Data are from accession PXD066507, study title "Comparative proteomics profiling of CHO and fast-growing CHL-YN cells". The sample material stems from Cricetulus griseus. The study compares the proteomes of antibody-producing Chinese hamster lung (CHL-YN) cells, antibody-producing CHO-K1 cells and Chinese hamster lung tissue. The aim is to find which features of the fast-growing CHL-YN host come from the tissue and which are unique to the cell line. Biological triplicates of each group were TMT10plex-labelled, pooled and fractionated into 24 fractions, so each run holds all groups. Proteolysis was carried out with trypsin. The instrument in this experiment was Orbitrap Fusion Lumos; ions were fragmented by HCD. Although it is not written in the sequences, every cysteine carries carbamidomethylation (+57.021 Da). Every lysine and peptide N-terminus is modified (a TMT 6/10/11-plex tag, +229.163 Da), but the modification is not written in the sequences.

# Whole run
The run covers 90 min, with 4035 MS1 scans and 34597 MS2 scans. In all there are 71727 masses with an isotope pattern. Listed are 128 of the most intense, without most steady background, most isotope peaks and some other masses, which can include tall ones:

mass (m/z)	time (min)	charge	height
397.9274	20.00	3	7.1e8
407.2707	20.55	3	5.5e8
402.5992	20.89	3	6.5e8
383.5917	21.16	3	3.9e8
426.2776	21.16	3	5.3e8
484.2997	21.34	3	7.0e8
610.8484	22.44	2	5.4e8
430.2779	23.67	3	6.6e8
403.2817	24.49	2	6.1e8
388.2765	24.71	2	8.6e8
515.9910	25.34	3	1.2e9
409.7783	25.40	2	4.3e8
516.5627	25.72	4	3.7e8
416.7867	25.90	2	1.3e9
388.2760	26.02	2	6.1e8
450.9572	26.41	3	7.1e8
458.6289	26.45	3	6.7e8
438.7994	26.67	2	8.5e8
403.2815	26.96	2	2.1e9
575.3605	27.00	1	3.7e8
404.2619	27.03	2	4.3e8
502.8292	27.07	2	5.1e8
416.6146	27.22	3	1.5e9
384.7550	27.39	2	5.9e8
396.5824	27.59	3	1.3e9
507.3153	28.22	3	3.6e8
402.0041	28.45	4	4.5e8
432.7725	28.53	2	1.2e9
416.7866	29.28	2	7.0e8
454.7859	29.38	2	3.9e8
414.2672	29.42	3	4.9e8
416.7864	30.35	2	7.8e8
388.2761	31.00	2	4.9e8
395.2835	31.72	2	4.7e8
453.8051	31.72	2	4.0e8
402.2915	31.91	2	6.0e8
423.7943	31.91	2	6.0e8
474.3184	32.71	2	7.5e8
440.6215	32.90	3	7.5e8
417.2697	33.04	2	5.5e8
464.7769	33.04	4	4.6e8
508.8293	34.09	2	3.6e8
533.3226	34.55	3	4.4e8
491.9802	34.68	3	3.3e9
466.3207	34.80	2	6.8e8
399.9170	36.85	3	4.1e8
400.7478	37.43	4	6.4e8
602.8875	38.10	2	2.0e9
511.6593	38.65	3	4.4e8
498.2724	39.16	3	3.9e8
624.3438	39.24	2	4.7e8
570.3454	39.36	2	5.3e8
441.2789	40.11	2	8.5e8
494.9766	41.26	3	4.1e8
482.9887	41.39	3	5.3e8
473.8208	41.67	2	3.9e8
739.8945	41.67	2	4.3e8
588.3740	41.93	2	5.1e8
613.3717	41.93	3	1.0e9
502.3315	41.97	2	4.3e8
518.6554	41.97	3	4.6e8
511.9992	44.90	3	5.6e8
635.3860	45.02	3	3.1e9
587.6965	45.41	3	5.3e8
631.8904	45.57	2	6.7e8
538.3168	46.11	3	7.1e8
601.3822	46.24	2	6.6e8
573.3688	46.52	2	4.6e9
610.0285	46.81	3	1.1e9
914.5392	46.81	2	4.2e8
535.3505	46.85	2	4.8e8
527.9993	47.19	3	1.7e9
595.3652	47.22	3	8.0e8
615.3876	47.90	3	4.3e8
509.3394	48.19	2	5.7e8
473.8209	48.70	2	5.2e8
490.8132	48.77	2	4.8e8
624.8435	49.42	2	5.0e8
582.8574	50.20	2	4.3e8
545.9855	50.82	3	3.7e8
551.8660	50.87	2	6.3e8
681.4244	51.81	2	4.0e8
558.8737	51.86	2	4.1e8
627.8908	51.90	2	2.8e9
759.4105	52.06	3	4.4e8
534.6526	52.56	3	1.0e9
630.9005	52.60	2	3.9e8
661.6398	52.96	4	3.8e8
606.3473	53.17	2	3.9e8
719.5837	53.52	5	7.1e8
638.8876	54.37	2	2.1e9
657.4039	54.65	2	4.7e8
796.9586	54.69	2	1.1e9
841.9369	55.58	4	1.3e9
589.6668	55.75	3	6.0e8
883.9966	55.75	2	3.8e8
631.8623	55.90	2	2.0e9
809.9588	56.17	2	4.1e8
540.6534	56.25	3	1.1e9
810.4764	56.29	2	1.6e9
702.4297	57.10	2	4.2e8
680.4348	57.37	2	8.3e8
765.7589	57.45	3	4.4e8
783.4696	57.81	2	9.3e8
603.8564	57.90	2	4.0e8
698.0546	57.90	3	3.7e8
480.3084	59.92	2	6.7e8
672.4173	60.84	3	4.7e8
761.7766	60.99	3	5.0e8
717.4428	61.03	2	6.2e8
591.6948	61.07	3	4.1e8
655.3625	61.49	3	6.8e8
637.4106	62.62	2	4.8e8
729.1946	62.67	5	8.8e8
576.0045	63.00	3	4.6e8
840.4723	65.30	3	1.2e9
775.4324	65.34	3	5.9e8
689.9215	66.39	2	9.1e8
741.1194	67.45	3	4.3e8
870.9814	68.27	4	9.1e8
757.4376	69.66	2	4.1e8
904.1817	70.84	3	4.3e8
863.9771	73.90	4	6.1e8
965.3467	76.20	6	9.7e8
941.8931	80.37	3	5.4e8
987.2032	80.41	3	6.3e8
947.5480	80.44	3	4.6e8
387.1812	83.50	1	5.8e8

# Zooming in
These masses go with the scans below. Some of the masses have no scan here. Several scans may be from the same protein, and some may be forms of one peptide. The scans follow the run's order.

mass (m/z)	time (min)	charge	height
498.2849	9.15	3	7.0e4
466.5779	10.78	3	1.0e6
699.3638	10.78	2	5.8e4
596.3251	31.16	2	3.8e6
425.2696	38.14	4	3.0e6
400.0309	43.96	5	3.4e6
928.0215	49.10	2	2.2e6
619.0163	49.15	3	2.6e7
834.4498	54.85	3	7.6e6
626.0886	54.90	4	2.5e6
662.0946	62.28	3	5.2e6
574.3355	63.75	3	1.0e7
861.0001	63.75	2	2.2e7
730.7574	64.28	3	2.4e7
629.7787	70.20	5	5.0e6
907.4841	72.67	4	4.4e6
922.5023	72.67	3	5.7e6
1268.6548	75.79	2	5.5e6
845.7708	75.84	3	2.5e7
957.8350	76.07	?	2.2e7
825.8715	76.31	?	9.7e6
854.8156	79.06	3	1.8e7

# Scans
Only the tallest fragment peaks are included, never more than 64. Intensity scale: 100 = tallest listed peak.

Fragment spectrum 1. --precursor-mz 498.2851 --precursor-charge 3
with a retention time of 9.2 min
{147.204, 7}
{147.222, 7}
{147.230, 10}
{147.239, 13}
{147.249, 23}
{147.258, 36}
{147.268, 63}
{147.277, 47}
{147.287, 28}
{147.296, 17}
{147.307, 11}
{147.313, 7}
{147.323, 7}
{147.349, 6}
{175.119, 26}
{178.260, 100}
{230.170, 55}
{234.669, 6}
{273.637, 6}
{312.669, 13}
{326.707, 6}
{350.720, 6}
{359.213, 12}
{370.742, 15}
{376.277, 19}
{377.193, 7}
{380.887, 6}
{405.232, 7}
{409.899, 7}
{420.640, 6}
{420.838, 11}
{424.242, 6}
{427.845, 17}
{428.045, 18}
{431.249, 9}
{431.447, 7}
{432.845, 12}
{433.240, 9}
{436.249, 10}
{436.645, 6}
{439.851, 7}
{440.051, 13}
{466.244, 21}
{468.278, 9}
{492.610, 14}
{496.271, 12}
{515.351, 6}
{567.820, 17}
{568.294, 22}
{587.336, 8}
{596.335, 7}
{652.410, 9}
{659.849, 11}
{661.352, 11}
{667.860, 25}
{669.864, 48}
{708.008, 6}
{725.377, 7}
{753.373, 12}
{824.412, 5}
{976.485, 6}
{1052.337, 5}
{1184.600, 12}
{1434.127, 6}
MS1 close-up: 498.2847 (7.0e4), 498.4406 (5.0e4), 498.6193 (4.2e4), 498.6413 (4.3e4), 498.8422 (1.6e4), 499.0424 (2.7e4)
Proposed peptide: EHQEAHRK
Probability correct: 0.99
Source protein: Translation initiation factor IF-2, mitochondrial (Mtif2, A0A061IMM1)
Assigned peaks: 376.277 [y1], 370.742 [y4^2+], 567.820 [y7^2+], 359.213 [b1], 496.271 [b2], 312.669 [b3^2+], 753.373 [b4], 377.193 [b4^2+], 824.412 [b5], 515.351 [y2-NH3], 652.410 [y3-NH3], 326.707 [y3-NH3^2+], 468.278 [a2], 596.335 [a3], 725.377 [a4], 492.610 [precursor-NH3^3+], 230.170 [intact tag]

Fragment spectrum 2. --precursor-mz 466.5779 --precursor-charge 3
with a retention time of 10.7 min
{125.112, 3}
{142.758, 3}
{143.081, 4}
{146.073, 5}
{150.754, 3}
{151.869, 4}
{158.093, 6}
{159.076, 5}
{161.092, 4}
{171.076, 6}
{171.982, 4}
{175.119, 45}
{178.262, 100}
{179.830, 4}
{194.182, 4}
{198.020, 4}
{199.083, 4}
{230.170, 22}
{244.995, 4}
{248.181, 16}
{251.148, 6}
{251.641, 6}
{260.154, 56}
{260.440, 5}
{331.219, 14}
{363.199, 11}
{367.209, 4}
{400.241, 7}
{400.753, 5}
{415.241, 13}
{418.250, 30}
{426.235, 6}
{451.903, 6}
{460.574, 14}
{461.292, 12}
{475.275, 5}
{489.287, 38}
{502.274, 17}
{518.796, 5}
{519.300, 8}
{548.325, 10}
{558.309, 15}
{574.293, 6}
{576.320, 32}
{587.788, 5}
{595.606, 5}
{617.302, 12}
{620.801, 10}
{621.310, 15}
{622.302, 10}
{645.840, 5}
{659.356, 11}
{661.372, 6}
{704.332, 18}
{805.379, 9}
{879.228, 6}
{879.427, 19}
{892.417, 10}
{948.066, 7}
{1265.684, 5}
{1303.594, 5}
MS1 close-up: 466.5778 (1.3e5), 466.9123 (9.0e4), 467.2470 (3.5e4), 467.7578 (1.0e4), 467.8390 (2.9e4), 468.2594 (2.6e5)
Proposed peptide: TSASTSDSTRR
Probability correct: 0.99
Source protein: E2 NEDD8-conjugating enzyme (Ube2f, G3I238)
Assigned peaks: 175.119 [y1], 519.300 [y4], 260.154 [y4^2+], 331.219 [b1], 418.250 [b2], 489.287 [b3], 576.320 [b4], 879.427 [b7], 158.093 [y1-NH3], 415.241 [y3-NH3], 502.274 [y4-NH3], 251.148 [y4-H2O^2+], 251.641 [y4-NH3^2+], 617.302 [y5-NH3], 704.332 [y6-NH3], 805.379 [y7-NH3], 892.417 [y8-NH3], 400.241 [b2-H2O], 558.309 [b4-H2O], 659.356 [b5-H2O], 461.292 [a3], 548.325 [a4], 460.574 [precursor-H2O^3+], 159.076 [internal-SA], 230.170 [intact tag]

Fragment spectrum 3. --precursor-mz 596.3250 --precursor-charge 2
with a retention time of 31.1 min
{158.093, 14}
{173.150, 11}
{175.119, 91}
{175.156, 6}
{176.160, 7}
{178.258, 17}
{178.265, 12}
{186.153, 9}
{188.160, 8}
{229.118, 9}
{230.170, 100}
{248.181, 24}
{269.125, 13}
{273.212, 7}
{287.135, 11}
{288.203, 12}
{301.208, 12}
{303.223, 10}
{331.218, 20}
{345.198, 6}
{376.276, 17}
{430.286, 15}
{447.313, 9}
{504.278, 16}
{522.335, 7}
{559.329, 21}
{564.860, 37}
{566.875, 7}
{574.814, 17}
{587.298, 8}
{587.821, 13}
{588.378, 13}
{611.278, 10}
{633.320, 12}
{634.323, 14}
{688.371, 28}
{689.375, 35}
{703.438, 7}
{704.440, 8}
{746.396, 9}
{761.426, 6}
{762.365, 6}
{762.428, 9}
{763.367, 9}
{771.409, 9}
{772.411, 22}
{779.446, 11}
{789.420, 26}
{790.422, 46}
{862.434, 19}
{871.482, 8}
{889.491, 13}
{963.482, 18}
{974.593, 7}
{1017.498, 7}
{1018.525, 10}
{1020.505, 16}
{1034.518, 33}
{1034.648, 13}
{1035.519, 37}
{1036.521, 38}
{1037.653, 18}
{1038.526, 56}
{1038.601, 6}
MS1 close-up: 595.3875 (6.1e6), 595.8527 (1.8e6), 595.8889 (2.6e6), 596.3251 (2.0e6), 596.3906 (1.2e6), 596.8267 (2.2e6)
Proposed peptide: TVEETVER
Probability correct: 0.99
Source protein: threonine--tRNA ligase (Tars1, G3HIQ0)
Assigned peaks: 175.119 [y1], 504.278 [y4], 633.320 [y5], 762.365 [y6], 331.218 [b1], 430.286 [b2], 559.329 [b3], 688.371 [b4], 789.420 [b5], 158.093 [y1-NH3], 287.135 [y2-NH3], 771.409 [b5-H2O], 303.223 [a1], 761.426 [a5], 230.170 [intact tag]

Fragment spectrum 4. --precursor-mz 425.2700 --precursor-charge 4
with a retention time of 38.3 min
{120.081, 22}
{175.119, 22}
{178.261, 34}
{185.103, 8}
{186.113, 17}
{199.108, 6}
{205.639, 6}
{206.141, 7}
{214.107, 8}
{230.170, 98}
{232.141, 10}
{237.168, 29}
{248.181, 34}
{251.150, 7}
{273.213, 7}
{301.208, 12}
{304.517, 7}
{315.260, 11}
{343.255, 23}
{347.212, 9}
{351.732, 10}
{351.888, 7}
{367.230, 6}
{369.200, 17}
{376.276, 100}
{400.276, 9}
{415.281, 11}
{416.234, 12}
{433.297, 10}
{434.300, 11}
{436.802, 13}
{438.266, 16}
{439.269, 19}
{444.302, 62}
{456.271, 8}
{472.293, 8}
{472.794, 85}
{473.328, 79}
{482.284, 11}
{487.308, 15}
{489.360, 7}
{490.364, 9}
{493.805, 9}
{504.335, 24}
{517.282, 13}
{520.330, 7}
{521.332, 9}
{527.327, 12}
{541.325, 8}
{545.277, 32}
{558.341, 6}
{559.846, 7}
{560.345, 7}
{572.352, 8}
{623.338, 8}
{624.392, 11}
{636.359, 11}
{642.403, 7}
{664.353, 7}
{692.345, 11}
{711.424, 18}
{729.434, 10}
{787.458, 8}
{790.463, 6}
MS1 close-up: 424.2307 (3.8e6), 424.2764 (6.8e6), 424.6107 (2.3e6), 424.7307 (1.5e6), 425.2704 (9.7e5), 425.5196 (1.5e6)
Proposed peptide: KLEDHLQK
Probability correct: 0.95
Source protein: Protein Hook homolog 2 isoform X1 (Hook2, A0A9J7GU32)
Assigned peaks: 376.276 [y1], 504.335 [y2], 415.281 [b3^2+], 472.794 [b4^2+], 541.325 [b5^2+], 487.308 [y2-NH3], 230.170 [intact tag]
Another precursor seems to contribute: EGEFTLHGR, 3+, precursor 425.56. Ions: 175.119 [y1], 232.141 [y2], 369.200 [y3], 416.234 [b2], 482.284 [y4], 545.277 [b3], 692.345 [b4]

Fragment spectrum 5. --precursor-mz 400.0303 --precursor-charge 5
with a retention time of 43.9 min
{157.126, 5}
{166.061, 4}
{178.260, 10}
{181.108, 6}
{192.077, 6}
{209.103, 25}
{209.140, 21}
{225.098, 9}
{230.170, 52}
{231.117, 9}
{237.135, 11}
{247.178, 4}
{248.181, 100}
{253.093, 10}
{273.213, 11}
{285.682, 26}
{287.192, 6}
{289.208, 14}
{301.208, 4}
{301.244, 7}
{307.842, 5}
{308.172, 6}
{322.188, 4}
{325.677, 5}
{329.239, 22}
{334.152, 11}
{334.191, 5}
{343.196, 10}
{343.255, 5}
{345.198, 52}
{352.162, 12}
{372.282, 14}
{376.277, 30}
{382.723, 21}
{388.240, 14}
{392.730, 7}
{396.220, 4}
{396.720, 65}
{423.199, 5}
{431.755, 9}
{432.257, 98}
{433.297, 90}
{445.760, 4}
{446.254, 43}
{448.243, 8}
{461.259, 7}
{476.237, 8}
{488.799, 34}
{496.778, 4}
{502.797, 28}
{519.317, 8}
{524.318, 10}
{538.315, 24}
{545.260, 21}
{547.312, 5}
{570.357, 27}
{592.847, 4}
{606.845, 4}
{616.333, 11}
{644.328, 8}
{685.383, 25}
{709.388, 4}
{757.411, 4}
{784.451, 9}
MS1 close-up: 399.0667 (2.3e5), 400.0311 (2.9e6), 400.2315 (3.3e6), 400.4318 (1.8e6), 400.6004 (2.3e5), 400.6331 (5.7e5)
Proposed peptide: FPVVTIMGHVDHGK as its M+1 isotope
Probability correct: 0.55
Source protein: Translation initiation factor IF-2, mitochondrial (Mtif2, A0A061IMM1), if the peptide is right
Assigned peaks: 376.277 [y1], 433.297 [y2], 570.357 [y3], 285.682 [y3^2+], 685.383 [y4], 343.196 [y4^2+], 784.451 [y5], 392.730 [y5^2+], 461.259 [y6^2+], 307.842 [y6^3+], 334.191 [y4-H2O^2+], 352.162 [internal-HVD], 230.170 [intact tag]

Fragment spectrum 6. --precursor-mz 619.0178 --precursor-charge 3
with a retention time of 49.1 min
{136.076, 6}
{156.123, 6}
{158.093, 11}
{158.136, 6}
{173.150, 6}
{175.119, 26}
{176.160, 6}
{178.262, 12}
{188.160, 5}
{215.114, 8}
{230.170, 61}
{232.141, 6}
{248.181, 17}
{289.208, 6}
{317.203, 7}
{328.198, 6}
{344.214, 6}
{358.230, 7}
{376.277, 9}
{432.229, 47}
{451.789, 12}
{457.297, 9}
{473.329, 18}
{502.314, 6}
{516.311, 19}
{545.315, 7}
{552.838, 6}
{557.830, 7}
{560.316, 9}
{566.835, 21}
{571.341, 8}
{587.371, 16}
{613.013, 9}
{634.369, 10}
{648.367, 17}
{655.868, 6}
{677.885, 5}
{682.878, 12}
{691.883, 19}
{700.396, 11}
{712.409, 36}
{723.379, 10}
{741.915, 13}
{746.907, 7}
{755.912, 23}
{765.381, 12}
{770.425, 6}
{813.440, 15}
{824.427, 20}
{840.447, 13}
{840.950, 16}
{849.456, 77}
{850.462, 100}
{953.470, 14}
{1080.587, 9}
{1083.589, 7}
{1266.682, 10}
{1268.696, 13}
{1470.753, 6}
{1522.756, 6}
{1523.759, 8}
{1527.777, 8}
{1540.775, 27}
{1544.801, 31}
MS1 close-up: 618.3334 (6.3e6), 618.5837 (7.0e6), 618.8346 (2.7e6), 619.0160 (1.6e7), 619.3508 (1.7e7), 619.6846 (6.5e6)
Proposed peptide: SDLKETYSQLGR
Probability correct: 0.99
Source protein: Phosphotransferase (H671_1g1700, A0A061IR34)
Assigned peaks: 175.119 [y1], 232.141 [y2], 560.316 [y5], 723.379 [y6], 824.427 [y7], 953.470 [y8], 655.868 [y9^2+], 712.409 [y10^2+], 317.203 [b1], 432.229 [b2], 545.315 [b3], 451.789 [b4^2+], 516.311 [b5^2+], 566.835 [b6^2+], 648.367 [b7^2+], 691.883 [b8^2+], 755.912 [b9^2+], 158.093 [y1-NH3], 215.114 [y2-NH3], 328.198 [y3-NH3], 557.830 [b6-H2O^2+], 682.878 [b8-H2O^2+], 746.907 [b9-H2O^2+], 289.208 [a1], 613.013 [precursor-H2O^3+], 136.076 [immonium Y], 230.170 [intact tag]

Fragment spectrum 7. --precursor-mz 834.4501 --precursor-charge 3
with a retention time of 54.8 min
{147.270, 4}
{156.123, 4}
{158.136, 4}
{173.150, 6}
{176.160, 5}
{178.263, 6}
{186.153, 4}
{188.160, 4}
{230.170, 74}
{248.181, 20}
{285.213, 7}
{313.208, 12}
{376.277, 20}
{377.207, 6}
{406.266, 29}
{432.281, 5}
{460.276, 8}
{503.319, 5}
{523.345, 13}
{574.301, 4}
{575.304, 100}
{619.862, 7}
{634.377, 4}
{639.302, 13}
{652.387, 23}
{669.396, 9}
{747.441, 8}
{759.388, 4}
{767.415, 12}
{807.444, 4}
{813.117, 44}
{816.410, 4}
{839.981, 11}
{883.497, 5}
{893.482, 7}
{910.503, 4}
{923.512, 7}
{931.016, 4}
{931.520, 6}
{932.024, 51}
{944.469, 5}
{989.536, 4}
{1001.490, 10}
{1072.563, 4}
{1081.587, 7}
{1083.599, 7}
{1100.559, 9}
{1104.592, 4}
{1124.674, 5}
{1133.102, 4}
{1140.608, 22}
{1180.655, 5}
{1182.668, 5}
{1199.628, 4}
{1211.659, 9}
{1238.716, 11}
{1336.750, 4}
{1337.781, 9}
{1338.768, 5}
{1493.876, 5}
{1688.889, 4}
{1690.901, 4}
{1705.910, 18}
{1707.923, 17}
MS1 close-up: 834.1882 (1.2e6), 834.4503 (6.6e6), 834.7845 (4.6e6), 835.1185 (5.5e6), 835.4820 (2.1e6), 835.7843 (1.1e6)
Proposed peptide: M[+15.9949]FDPSGQGVVNKDEFK
Probability correct: 0.99
Source protein: Phosphotransferase (H671_1g1700, A0A061IR34)
Assigned peaks: 376.277 [y1], 523.345 [y2], 652.387 [y3], 767.415 [y4], 1124.674 [y5], 1238.716 [y6], 619.862 [y6^2+], 1337.781 [y7], 669.396 [y7^2+], 1493.876 [y9], 747.441 [y9^2+], 839.981 [y11^2+], 883.497 [y12^2+], 932.024 [y13^2+], 989.536 [y14^2+], 377.207 [b1], 639.302 [b3], 634.377 [y3-H2O], 923.512 [y13-NH3^2+], 460.276 [b2-CH4SO], 575.304 [b3-CH4SO], 759.388 [b5-CH4SO], 816.410 [b6-CH4SO], 944.469 [b7-CH4SO], 1001.490 [b8-CH4SO], 1100.559 [b9-CH4SO], 1199.628 [b10-CH4SO], 813.117 [precursor-CH4SO^3+], 230.170 [intact tag]

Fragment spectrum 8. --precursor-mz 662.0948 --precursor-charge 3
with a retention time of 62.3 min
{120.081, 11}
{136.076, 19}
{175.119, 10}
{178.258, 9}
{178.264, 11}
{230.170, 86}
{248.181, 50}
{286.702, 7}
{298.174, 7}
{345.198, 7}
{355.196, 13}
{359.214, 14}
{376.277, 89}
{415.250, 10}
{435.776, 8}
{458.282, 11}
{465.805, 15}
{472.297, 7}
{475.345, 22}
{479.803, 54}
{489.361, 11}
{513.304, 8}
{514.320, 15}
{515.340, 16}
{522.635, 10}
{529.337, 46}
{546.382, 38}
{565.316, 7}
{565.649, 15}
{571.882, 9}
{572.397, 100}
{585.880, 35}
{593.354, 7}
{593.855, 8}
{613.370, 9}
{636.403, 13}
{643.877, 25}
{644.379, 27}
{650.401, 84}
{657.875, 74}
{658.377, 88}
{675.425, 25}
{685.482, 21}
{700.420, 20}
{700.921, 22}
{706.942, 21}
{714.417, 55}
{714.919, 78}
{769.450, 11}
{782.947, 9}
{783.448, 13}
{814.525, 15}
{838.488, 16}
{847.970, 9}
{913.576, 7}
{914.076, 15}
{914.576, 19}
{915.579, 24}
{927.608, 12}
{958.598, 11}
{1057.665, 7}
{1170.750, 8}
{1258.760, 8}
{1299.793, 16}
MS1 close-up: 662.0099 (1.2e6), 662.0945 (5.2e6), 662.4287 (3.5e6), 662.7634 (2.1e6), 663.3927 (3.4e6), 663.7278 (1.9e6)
Proposed peptide: EIKEVIELPVK
Probability correct: 0.99
Source protein: 26S protease regulatory subunit 8 (I79_008315, G3HCU8)
Assigned peaks: 376.277 [y1], 475.345 [y2], 572.397 [y3], 286.702 [y3^2+], 685.482 [y4], 814.525 [y5], 927.608 [y6], 359.214 [b1], 472.297 [b2], 958.598 [b4], 479.803 [b4^2+], 1057.665 [b5], 529.337 [b5^2+], 1170.750 [b6], 585.880 [b6^2+], 1299.793 [b7], 650.401 [b7^2+], 706.942 [b8^2+], 230.170 [intact tag]

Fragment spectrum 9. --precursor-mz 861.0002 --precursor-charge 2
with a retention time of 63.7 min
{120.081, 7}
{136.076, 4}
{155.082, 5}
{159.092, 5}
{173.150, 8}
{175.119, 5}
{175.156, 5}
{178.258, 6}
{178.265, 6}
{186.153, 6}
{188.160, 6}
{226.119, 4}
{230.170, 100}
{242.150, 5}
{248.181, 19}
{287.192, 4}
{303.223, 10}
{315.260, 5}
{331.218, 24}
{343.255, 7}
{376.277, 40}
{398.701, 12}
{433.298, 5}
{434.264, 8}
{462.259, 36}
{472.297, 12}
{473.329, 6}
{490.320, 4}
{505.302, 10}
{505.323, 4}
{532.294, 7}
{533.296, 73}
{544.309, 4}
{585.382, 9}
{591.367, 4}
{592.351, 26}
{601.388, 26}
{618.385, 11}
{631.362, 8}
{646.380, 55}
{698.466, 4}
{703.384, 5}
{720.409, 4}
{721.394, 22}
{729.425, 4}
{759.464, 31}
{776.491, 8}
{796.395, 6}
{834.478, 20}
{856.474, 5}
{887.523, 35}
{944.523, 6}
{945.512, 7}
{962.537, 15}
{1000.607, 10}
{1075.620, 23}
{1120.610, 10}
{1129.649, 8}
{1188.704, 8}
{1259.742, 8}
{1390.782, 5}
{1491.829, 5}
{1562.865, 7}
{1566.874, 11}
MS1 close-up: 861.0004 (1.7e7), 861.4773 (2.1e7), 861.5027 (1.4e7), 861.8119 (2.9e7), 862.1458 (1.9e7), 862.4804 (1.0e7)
Proposed peptide: TMAILQIESEK
Probability correct: 0.99
Source protein: NADH dehydrogenase [ubiquinone] 1 beta subcomplex subunit 5, mitochondrial (Ndufb5, G3I1D5)
Assigned peaks: 376.277 [y1], 505.323 [y2], 592.351 [y3], 721.394 [y4], 834.478 [y5], 962.537 [y6], 1075.620 [y7], 1188.704 [y8], 1259.742 [y9], 1390.782 [y10], 331.218 [b1], 462.259 [b2], 533.296 [b3], 646.380 [b4], 759.464 [b5], 887.523 [b6], 1000.607 [b7], 1129.649 [b8], 703.384 [y4-H2O], 944.523 [y6-H2O], 945.512 [y6-NH3], 303.223 [a1], 434.264 [a2], 505.302 [a3], 618.385 [a4], 242.150 [internal-LQ], 230.170 [intact tag]

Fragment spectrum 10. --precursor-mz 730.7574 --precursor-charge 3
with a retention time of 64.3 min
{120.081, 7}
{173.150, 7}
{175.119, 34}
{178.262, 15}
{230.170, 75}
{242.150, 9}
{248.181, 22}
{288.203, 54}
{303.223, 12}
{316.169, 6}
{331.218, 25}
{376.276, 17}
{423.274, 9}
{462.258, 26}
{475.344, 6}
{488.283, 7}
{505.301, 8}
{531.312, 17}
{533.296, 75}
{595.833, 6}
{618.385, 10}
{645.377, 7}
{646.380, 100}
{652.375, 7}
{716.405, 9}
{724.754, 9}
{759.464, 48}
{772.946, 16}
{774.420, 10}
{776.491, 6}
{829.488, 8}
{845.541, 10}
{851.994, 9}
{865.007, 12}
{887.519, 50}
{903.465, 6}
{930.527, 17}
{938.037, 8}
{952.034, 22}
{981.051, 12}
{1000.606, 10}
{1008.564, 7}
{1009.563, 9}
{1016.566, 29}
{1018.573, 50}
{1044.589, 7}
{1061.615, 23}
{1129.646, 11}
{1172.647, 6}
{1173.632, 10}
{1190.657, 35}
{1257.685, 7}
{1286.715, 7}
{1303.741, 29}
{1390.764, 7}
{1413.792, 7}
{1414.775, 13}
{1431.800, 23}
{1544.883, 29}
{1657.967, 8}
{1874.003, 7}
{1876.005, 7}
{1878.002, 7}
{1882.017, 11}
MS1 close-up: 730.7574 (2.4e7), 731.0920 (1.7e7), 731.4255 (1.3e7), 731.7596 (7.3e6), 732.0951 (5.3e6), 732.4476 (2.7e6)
Relative to scan 9, this peptide measures about 469.26 Da heavier. The peaks in common include scan 9's b1, b2, b3, b4, b5, b6, b7 and b8. Moved by the same mass: scan 9's y1 to 845.541 (y5 here), y3 to 1061.615 (y7 here), y4 to 1190.657 (y8 here), y5 to 1303.741 (y9 here), y6 to 1431.800 (y10 here).
Proposed peptide: TMAILQIESEKAELR
Probability correct: 0.99
Source protein: NADH dehydrogenase [ubiquinone] 1 beta subcomplex subunit 5, mitochondrial (Ndufb5, G3I1D5)
Assigned peaks: 175.119 [y1], 288.203 [y2], 488.283 [y4], 845.541 [y5], 423.274 [y5^2+], 1061.615 [y7], 531.312 [y7^2+], 1190.657 [y8], 595.833 [y8^2+], 1303.741 [y9], 652.375 [y9^2+], 1431.800 [y10], 716.405 [y10^2+], 1544.883 [y11], 772.946 [y11^2+], 1657.967 [y12], 829.488 [y12^2+], 865.007 [y13^2+], 930.527 [y14^2+], 331.218 [b1], 462.258 [b2], 533.296 [b3], 646.380 [b4], 759.464 [b5], 887.519 [b6], 1000.606 [b7], 1129.646 [b8], 851.994 [b11^2+], 952.034 [b13^2+], 1044.589 [y7-NH3], 1172.647 [y8-H2O], 1173.632 [y8-NH3], 1286.715 [y9-NH3], 1413.792 [y10-H2O], 1414.775 [y10-NH3], 303.223 [a1], 505.301 [a3], 618.385 [a4], 724.754 [precursor-H2O^3+], 242.150 [internal-LQ], 316.169 [internal-MAI], 645.377 [internal-SEKA], 230.170 [intact tag]

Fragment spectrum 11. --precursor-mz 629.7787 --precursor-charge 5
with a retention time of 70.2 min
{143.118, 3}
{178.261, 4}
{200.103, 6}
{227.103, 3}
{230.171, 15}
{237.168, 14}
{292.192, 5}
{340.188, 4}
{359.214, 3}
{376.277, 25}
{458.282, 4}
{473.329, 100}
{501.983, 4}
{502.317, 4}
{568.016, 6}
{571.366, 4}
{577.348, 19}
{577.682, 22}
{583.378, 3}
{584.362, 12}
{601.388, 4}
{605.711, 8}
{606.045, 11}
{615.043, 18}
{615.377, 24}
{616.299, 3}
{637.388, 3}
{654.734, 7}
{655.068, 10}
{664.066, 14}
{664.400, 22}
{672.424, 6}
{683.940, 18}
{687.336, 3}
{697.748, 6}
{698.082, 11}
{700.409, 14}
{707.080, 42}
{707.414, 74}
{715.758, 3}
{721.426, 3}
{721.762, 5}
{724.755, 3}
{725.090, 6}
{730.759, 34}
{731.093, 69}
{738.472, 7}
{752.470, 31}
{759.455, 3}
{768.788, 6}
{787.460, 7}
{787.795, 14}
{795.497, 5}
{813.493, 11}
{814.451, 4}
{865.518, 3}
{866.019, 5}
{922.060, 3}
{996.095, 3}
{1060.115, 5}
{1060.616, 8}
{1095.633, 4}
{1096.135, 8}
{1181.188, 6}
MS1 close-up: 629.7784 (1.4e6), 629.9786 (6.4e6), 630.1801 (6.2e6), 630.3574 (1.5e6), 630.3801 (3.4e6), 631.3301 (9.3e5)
Proposed peptide: EVIELPVKHPELFEALGIAQPK
Probability correct: 0.99
Source protein: 26S protease regulatory subunit 8 (I79_008315, G3HCU8)
Assigned peaks: 376.277 [y1], 473.329 [y2], 237.168 [y2^2+], 601.388 [y3], 672.424 [y4], 359.214 [b1], 458.282 [b2], 571.366 [b3], 700.409 [b4], 813.493 [b5], 683.940 [b8^2+], 752.470 [b9^2+], 501.983 [b9^3+], 865.518 [b11^2+], 577.348 [b11^3+], 922.060 [b12^2+], 615.043 [b12^3+], 664.066 [b13^3+], 1060.115 [b14^2+], 707.080 [b14^3+], 1095.633 [b15^2+], 730.759 [b15^3+], 787.460 [b17^3+], 583.378 [y3-H2O], 584.362 [y3-NH3], 200.103 [internal-AQ], 227.103 [internal-PE], 340.188 [internal-ELP], 616.299 [internal-PELFE], 687.336 [internal-PELFEA], 230.171 [intact tag], 502.317 [b9^3+ M+1], 577.682 [b11^3+ M+1], 615.377 [b12^3+ M+1], 664.400 [b13^3+ M+1], 707.414 [b14^3+ M+1], 731.093 [b15^3+ M+1], 787.795 [b17^3+ M+1], 866.019 [b11^2+ M+1], 1060.616 [b14^2+ M+1], 1096.135 [b15^2+ M+1]

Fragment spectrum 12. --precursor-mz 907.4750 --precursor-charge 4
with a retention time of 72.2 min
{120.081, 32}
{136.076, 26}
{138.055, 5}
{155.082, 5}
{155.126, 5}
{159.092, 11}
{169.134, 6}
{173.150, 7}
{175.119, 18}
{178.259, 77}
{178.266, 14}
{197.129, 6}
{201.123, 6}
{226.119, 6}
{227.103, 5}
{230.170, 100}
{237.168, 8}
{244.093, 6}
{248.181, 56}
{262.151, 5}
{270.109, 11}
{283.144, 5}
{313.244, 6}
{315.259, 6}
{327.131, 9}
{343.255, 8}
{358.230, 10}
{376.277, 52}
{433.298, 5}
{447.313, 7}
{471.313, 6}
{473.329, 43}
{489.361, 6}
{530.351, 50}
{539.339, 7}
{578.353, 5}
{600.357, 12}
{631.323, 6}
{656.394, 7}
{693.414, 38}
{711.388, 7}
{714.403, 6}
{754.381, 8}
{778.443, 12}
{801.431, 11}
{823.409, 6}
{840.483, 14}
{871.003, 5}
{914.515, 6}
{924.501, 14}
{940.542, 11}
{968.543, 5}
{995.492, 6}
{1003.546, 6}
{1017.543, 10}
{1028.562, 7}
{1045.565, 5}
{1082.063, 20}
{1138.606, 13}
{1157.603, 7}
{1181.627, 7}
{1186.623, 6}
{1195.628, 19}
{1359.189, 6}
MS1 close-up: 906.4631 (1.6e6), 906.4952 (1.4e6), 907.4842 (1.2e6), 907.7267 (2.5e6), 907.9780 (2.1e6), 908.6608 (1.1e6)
Proposed peptide: QLENSLNEFGEKWELNPGDGAFYGPK
Probability correct: 0.99
Source protein: threonine--tRNA ligase (Tars1, G3HIQ0)
Assigned peaks: 376.277 [y1], 473.329 [y2], 237.168 [y2^2+], 530.351 [y3], 693.414 [y4], 840.483 [y5], 968.543 [y7], 358.230 [b1], 471.313 [b2], 600.357 [b3], 714.403 [b4], 801.431 [b5], 914.515 [b6], 1028.562 [b7], 1157.603 [b8], 924.501 [b12^2+], 1017.543 [b13^2+], 1082.063 [b14^2+], 1138.606 [b15^2+], 1195.628 [b16^2+], 1186.623 [b16-H2O^2+], 155.082 [internal-PG], 201.123 [internal-SL], 244.093 [internal-EN], 270.109 [internal-PGD], 327.131 [internal-PGDG], 120.081 [immonium F], 136.076 [immonium Y], 159.092 [immonium W], 230.170 [intact tag]

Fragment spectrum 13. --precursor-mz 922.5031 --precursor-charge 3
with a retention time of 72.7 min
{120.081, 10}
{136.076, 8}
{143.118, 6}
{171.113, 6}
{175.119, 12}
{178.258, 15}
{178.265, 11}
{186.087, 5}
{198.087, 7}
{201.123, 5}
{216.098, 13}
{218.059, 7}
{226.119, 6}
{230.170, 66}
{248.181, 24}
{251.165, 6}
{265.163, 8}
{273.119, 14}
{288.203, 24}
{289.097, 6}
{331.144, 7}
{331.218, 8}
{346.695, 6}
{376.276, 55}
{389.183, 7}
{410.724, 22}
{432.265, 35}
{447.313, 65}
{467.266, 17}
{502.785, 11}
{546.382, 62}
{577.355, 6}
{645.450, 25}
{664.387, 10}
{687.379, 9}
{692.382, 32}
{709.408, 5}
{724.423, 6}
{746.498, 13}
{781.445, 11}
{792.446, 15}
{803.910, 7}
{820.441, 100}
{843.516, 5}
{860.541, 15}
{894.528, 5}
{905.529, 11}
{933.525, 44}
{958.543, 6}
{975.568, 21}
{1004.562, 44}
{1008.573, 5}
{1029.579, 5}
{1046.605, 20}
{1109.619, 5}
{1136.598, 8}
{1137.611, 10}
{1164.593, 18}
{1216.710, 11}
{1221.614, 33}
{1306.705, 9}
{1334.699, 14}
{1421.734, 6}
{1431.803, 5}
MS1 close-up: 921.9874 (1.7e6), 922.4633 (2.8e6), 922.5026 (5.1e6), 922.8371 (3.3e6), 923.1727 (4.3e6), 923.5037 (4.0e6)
Proposed peptide: TTPYQIACGISQGLADNTVVAK
Probability correct: 0.99
Source protein: threonine--tRNA ligase (Tars1, G3HIQ0)
Assigned peaks: 376.276 [y1], 447.313 [y2], 546.382 [y3], 645.450 [y4], 746.498 [y5], 860.541 [y6], 975.568 [y7], 1046.605 [y8], 1216.710 [y10], 1431.803 [y12], 331.218 [b1], 432.265 [b2], 692.382 [b4], 820.441 [b5], 933.525 [b6], 1004.562 [b7], 1164.593 [b8], 1221.614 [b9], 1334.699 [b10], 1421.734 [b11], 843.516 [y6-NH3], 958.543 [y7-NH3], 1029.579 [y8-NH3], 792.446 [y14-H2O^2+], 664.387 [a4], 905.529 [a6], 1136.598 [a8], 1306.705 [a10], 143.118 [internal-GI-CO], 171.113 [internal-GI], 186.087 [internal-QG], 198.087 [internal-SQ-H2O], 201.123 [internal-IS], 216.098 [internal-SQ], 218.059 [internal-CG], 273.119 [internal-SQG], 289.097 [internal-ACG], 331.144 [internal-CGI], 389.183 [internal-PYQ], 136.076 [immonium Y], 230.170 [intact tag], 1137.611 [a8 M+1]

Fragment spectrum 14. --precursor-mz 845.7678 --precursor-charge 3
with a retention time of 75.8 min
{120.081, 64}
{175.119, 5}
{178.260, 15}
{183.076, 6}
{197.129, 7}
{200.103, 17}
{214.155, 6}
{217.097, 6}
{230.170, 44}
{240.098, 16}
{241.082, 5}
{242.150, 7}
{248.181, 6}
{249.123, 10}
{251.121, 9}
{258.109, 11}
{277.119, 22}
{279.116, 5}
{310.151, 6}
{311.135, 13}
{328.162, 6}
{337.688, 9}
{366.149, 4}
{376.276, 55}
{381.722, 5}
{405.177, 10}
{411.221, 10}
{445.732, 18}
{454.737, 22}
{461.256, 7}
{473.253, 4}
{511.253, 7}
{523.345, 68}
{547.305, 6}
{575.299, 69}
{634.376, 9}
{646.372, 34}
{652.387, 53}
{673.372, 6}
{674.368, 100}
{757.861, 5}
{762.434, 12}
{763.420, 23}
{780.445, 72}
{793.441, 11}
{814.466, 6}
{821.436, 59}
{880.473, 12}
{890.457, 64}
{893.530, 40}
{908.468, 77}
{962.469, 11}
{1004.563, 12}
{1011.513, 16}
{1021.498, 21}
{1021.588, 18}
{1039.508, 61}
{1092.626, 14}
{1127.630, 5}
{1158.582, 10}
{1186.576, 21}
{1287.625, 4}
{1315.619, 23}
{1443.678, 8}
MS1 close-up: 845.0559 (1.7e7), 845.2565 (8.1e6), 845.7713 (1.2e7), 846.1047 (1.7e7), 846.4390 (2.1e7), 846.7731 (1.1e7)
Proposed peptide: GSSNVFSMFEQAQIQEFK
Probability correct: 0.99
Source protein: Phosphotransferase (H671_1g1700, A0A061IR34)
Assigned peaks: 376.276 [y1], 523.345 [y2], 652.387 [y3], 780.445 [y4], 893.530 [y5], 1021.588 [y6], 1092.626 [y7], 461.256 [b3], 575.299 [b4], 674.368 [b5], 821.436 [b6], 908.468 [b7], 1039.508 [b8], 1186.576 [b9], 1315.619 [b10], 1443.678 [b11], 634.376 [y3-H2O], 762.434 [y4-H2O], 763.420 [y4-NH3], 381.722 [y4-H2O^2+], 1004.563 [y6-NH3], 890.457 [b7-H2O], 1021.498 [b8-H2O], 547.305 [a4], 646.372 [a5], 793.441 [a6], 880.473 [a7], 1011.513 [a8], 1158.582 [a9], 1287.625 [a10], 200.103 [internal-QA], 214.155 [internal-QI-CO], 240.098 [internal-EQ-H2O], 242.150 [internal-QI], 249.123 [internal-FE-CO], 251.121 [internal-MF-CO], 258.109 [internal-EQ], 277.119 [internal-FE], 279.116 [internal-MF], 328.162 [internal-QAQ], 366.149 [internal-FSM], 405.177 [internal-FEQ], 120.081 [immonium F], 230.170 [intact tag]

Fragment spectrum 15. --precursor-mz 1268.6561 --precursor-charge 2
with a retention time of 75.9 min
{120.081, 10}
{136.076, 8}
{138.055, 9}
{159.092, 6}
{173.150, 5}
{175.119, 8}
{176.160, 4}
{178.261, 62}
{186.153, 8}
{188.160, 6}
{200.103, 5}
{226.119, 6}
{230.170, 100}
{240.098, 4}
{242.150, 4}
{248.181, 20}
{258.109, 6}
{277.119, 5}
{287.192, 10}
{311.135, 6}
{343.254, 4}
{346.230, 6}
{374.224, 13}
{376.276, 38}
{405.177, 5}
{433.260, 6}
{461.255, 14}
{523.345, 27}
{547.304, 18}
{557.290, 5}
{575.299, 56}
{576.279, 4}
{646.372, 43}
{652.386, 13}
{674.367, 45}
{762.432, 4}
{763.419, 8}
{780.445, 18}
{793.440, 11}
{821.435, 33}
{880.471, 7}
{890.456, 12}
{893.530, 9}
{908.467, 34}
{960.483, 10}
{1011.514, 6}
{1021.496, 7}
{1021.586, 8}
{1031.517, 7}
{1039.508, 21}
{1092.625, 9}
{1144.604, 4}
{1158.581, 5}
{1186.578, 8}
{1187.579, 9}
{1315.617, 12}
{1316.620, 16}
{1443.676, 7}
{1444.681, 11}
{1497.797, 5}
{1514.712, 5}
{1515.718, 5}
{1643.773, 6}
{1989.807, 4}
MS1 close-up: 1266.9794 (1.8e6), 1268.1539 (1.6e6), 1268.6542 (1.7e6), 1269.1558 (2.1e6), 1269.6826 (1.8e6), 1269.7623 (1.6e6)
Proposed peptide: GSSNVFSMFEQAQIQEFK as its M+1 isotope
Probability correct: 0.99
Source protein: Phosphotransferase (H671_1g1700, A0A061IR34)
Assigned peaks: 376.276 [y1], 523.345 [y2], 652.386 [y3], 780.445 [y4], 893.530 [y5], 1021.586 [y6], 1092.625 [y7], 287.192 [b1], 374.224 [b2], 461.255 [b3], 575.299 [b4], 674.367 [b5], 821.435 [b6], 908.467 [b7], 1039.508 [b8], 1186.578 [b9], 1315.617 [b10], 1443.676 [b11], 1514.712 [b12], 762.432 [y4-H2O], 763.419 [y4-NH3], 557.290 [b4-H2O], 890.456 [b7-H2O], 1021.496 [b8-H2O], 346.230 [a2], 433.260 [a3], 547.304 [a4], 646.372 [a5], 793.440 [a6], 880.471 [a7], 1011.514 [a8], 1158.581 [a9], 200.103 [internal-QA], 240.098 [internal-EQ-H2O], 242.150 [internal-QI], 258.109 [internal-EQ], 277.119 [internal-FE], 405.177 [internal-FEQ], 120.081 [immonium F], 230.170 [intact tag], 1187.579 [b9 M+1], 1316.620 [b10 M+1], 1444.681 [b11 M+1], 1515.718 [b12 M+1]

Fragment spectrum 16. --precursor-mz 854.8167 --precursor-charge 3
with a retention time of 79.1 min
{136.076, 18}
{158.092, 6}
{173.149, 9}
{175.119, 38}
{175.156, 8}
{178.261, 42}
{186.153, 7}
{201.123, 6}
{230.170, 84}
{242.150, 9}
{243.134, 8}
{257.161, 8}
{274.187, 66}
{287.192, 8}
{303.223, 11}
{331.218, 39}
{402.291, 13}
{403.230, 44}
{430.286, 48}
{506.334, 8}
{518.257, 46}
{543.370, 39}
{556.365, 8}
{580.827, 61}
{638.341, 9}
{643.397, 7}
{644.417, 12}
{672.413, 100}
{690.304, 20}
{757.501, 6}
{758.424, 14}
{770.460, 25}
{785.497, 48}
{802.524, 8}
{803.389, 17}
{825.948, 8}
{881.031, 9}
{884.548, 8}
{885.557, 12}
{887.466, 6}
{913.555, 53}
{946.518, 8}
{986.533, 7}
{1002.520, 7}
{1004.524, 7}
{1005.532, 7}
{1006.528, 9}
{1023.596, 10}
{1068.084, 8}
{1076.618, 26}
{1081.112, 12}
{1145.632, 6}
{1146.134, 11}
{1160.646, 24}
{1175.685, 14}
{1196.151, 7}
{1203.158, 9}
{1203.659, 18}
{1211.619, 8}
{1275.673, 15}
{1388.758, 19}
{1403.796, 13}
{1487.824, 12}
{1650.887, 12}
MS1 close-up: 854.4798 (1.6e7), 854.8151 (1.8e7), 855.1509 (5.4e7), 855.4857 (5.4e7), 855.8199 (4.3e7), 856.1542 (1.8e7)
Proposed peptide: unidentified
A peptide near this m/z would explain some peaks: TVLELQYVLDKLGDDEVR, 3+, precursor 855.15. Ions: 175.119 [y1], 274.187 [y2], 403.230 [y3], 430.286 [b2], 518.257 [y4], 543.370 [b3], 672.413 [b4], 690.304 [y6], 785.497 [b5], 803.389 [y7], 913.555 [b6], 1076.618 [b7], 1160.646 [y8], 1175.685 [b8], 1275.673 [y9], 1388.758 [y10], 1403.796 [b10], 1487.824 [y11], 1650.887 [y12]

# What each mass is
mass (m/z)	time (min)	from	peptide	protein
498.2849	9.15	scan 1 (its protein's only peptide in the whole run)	EHQEAHRK	Mtif2 (rests on one peptide)
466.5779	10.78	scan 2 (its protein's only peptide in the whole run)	TSASTSDSTRR	Ube2f (rests on one peptide)
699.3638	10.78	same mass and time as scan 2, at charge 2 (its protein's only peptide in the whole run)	TSASTSDSTRR	Ube2f (rests on one peptide)
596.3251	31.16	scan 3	TVEETVER	Tars1
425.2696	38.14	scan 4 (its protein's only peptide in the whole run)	KLEDHLQK	Hook2 (rests on one peptide)
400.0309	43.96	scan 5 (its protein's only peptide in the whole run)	FPVVTIMGHVDHGK as its M+1 isotope (uncertain)	Mtif2, if the peptide is right (rests on one peptide)
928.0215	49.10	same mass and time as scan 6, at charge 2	SDLKETYSQLGR	Phosphotransferase (A0A061IR34)
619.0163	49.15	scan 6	SDLKETYSQLGR	Phosphotransferase (A0A061IR34)
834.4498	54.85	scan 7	M[+15.9949]FDPSGQGVVNKDEFK	Phosphotransferase (A0A061IR34)
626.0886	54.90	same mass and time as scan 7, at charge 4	M[+15.9949]FDPSGQGVVNKDEFK	Phosphotransferase (A0A061IR34)
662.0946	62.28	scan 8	EIKEVIELPVK	26S protease regulatory subunit 8 (G3HCU8)
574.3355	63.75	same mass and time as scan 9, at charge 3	TMAILQIESEK	Ndufb5
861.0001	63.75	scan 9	TMAILQIESEK	Ndufb5
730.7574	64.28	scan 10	TMAILQIESEKAELR	Ndufb5
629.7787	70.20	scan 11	EVIELPVKHPELFEALGIAQPK	26S protease regulatory subunit 8 (G3HCU8)
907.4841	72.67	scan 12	QLENSLNEFGEKWELNPGDGAFYGPK	Tars1
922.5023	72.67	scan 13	TTPYQIACGISQGLADNTVVAK	Tars1
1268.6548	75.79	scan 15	GSSNVFSMFEQAQIQEFK as its M+1 isotope	Phosphotransferase (A0A061IR34)
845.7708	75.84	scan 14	GSSNVFSMFEQAQIQEFK	Phosphotransferase (A0A061IR34)
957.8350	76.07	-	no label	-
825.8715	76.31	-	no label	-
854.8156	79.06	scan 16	no label	-

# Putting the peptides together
- Scans 3, 12 and 13: 3 peptides of threonine--tRNA ligase (Tars1, G3HIQ0). These scans cover residues 99-120, 517-542 and 699-706 of its 722 residues.
- Scans 6, 7, 14 and 15: 3 peptides of Phosphotransferase (H671_1g1700, A0A061IR34). These scans cover residues 483-500, 517-528 and 575-590 of its 637 residues.
- Scans 8 and 11: 2 peptides of 26S protease regulatory subunit 8 (I79_008315, G3HCU8). These scans cover residues 177-201 of its 423 residues.
- Scans 9 and 10: 2 peptides of NADH dehydrogenase [ubiquinone] 1 beta subcomplex subunit 5, mitochondrial (Ndufb5, G3I1D5). These scans cover residues 136-150 of its 189 residues.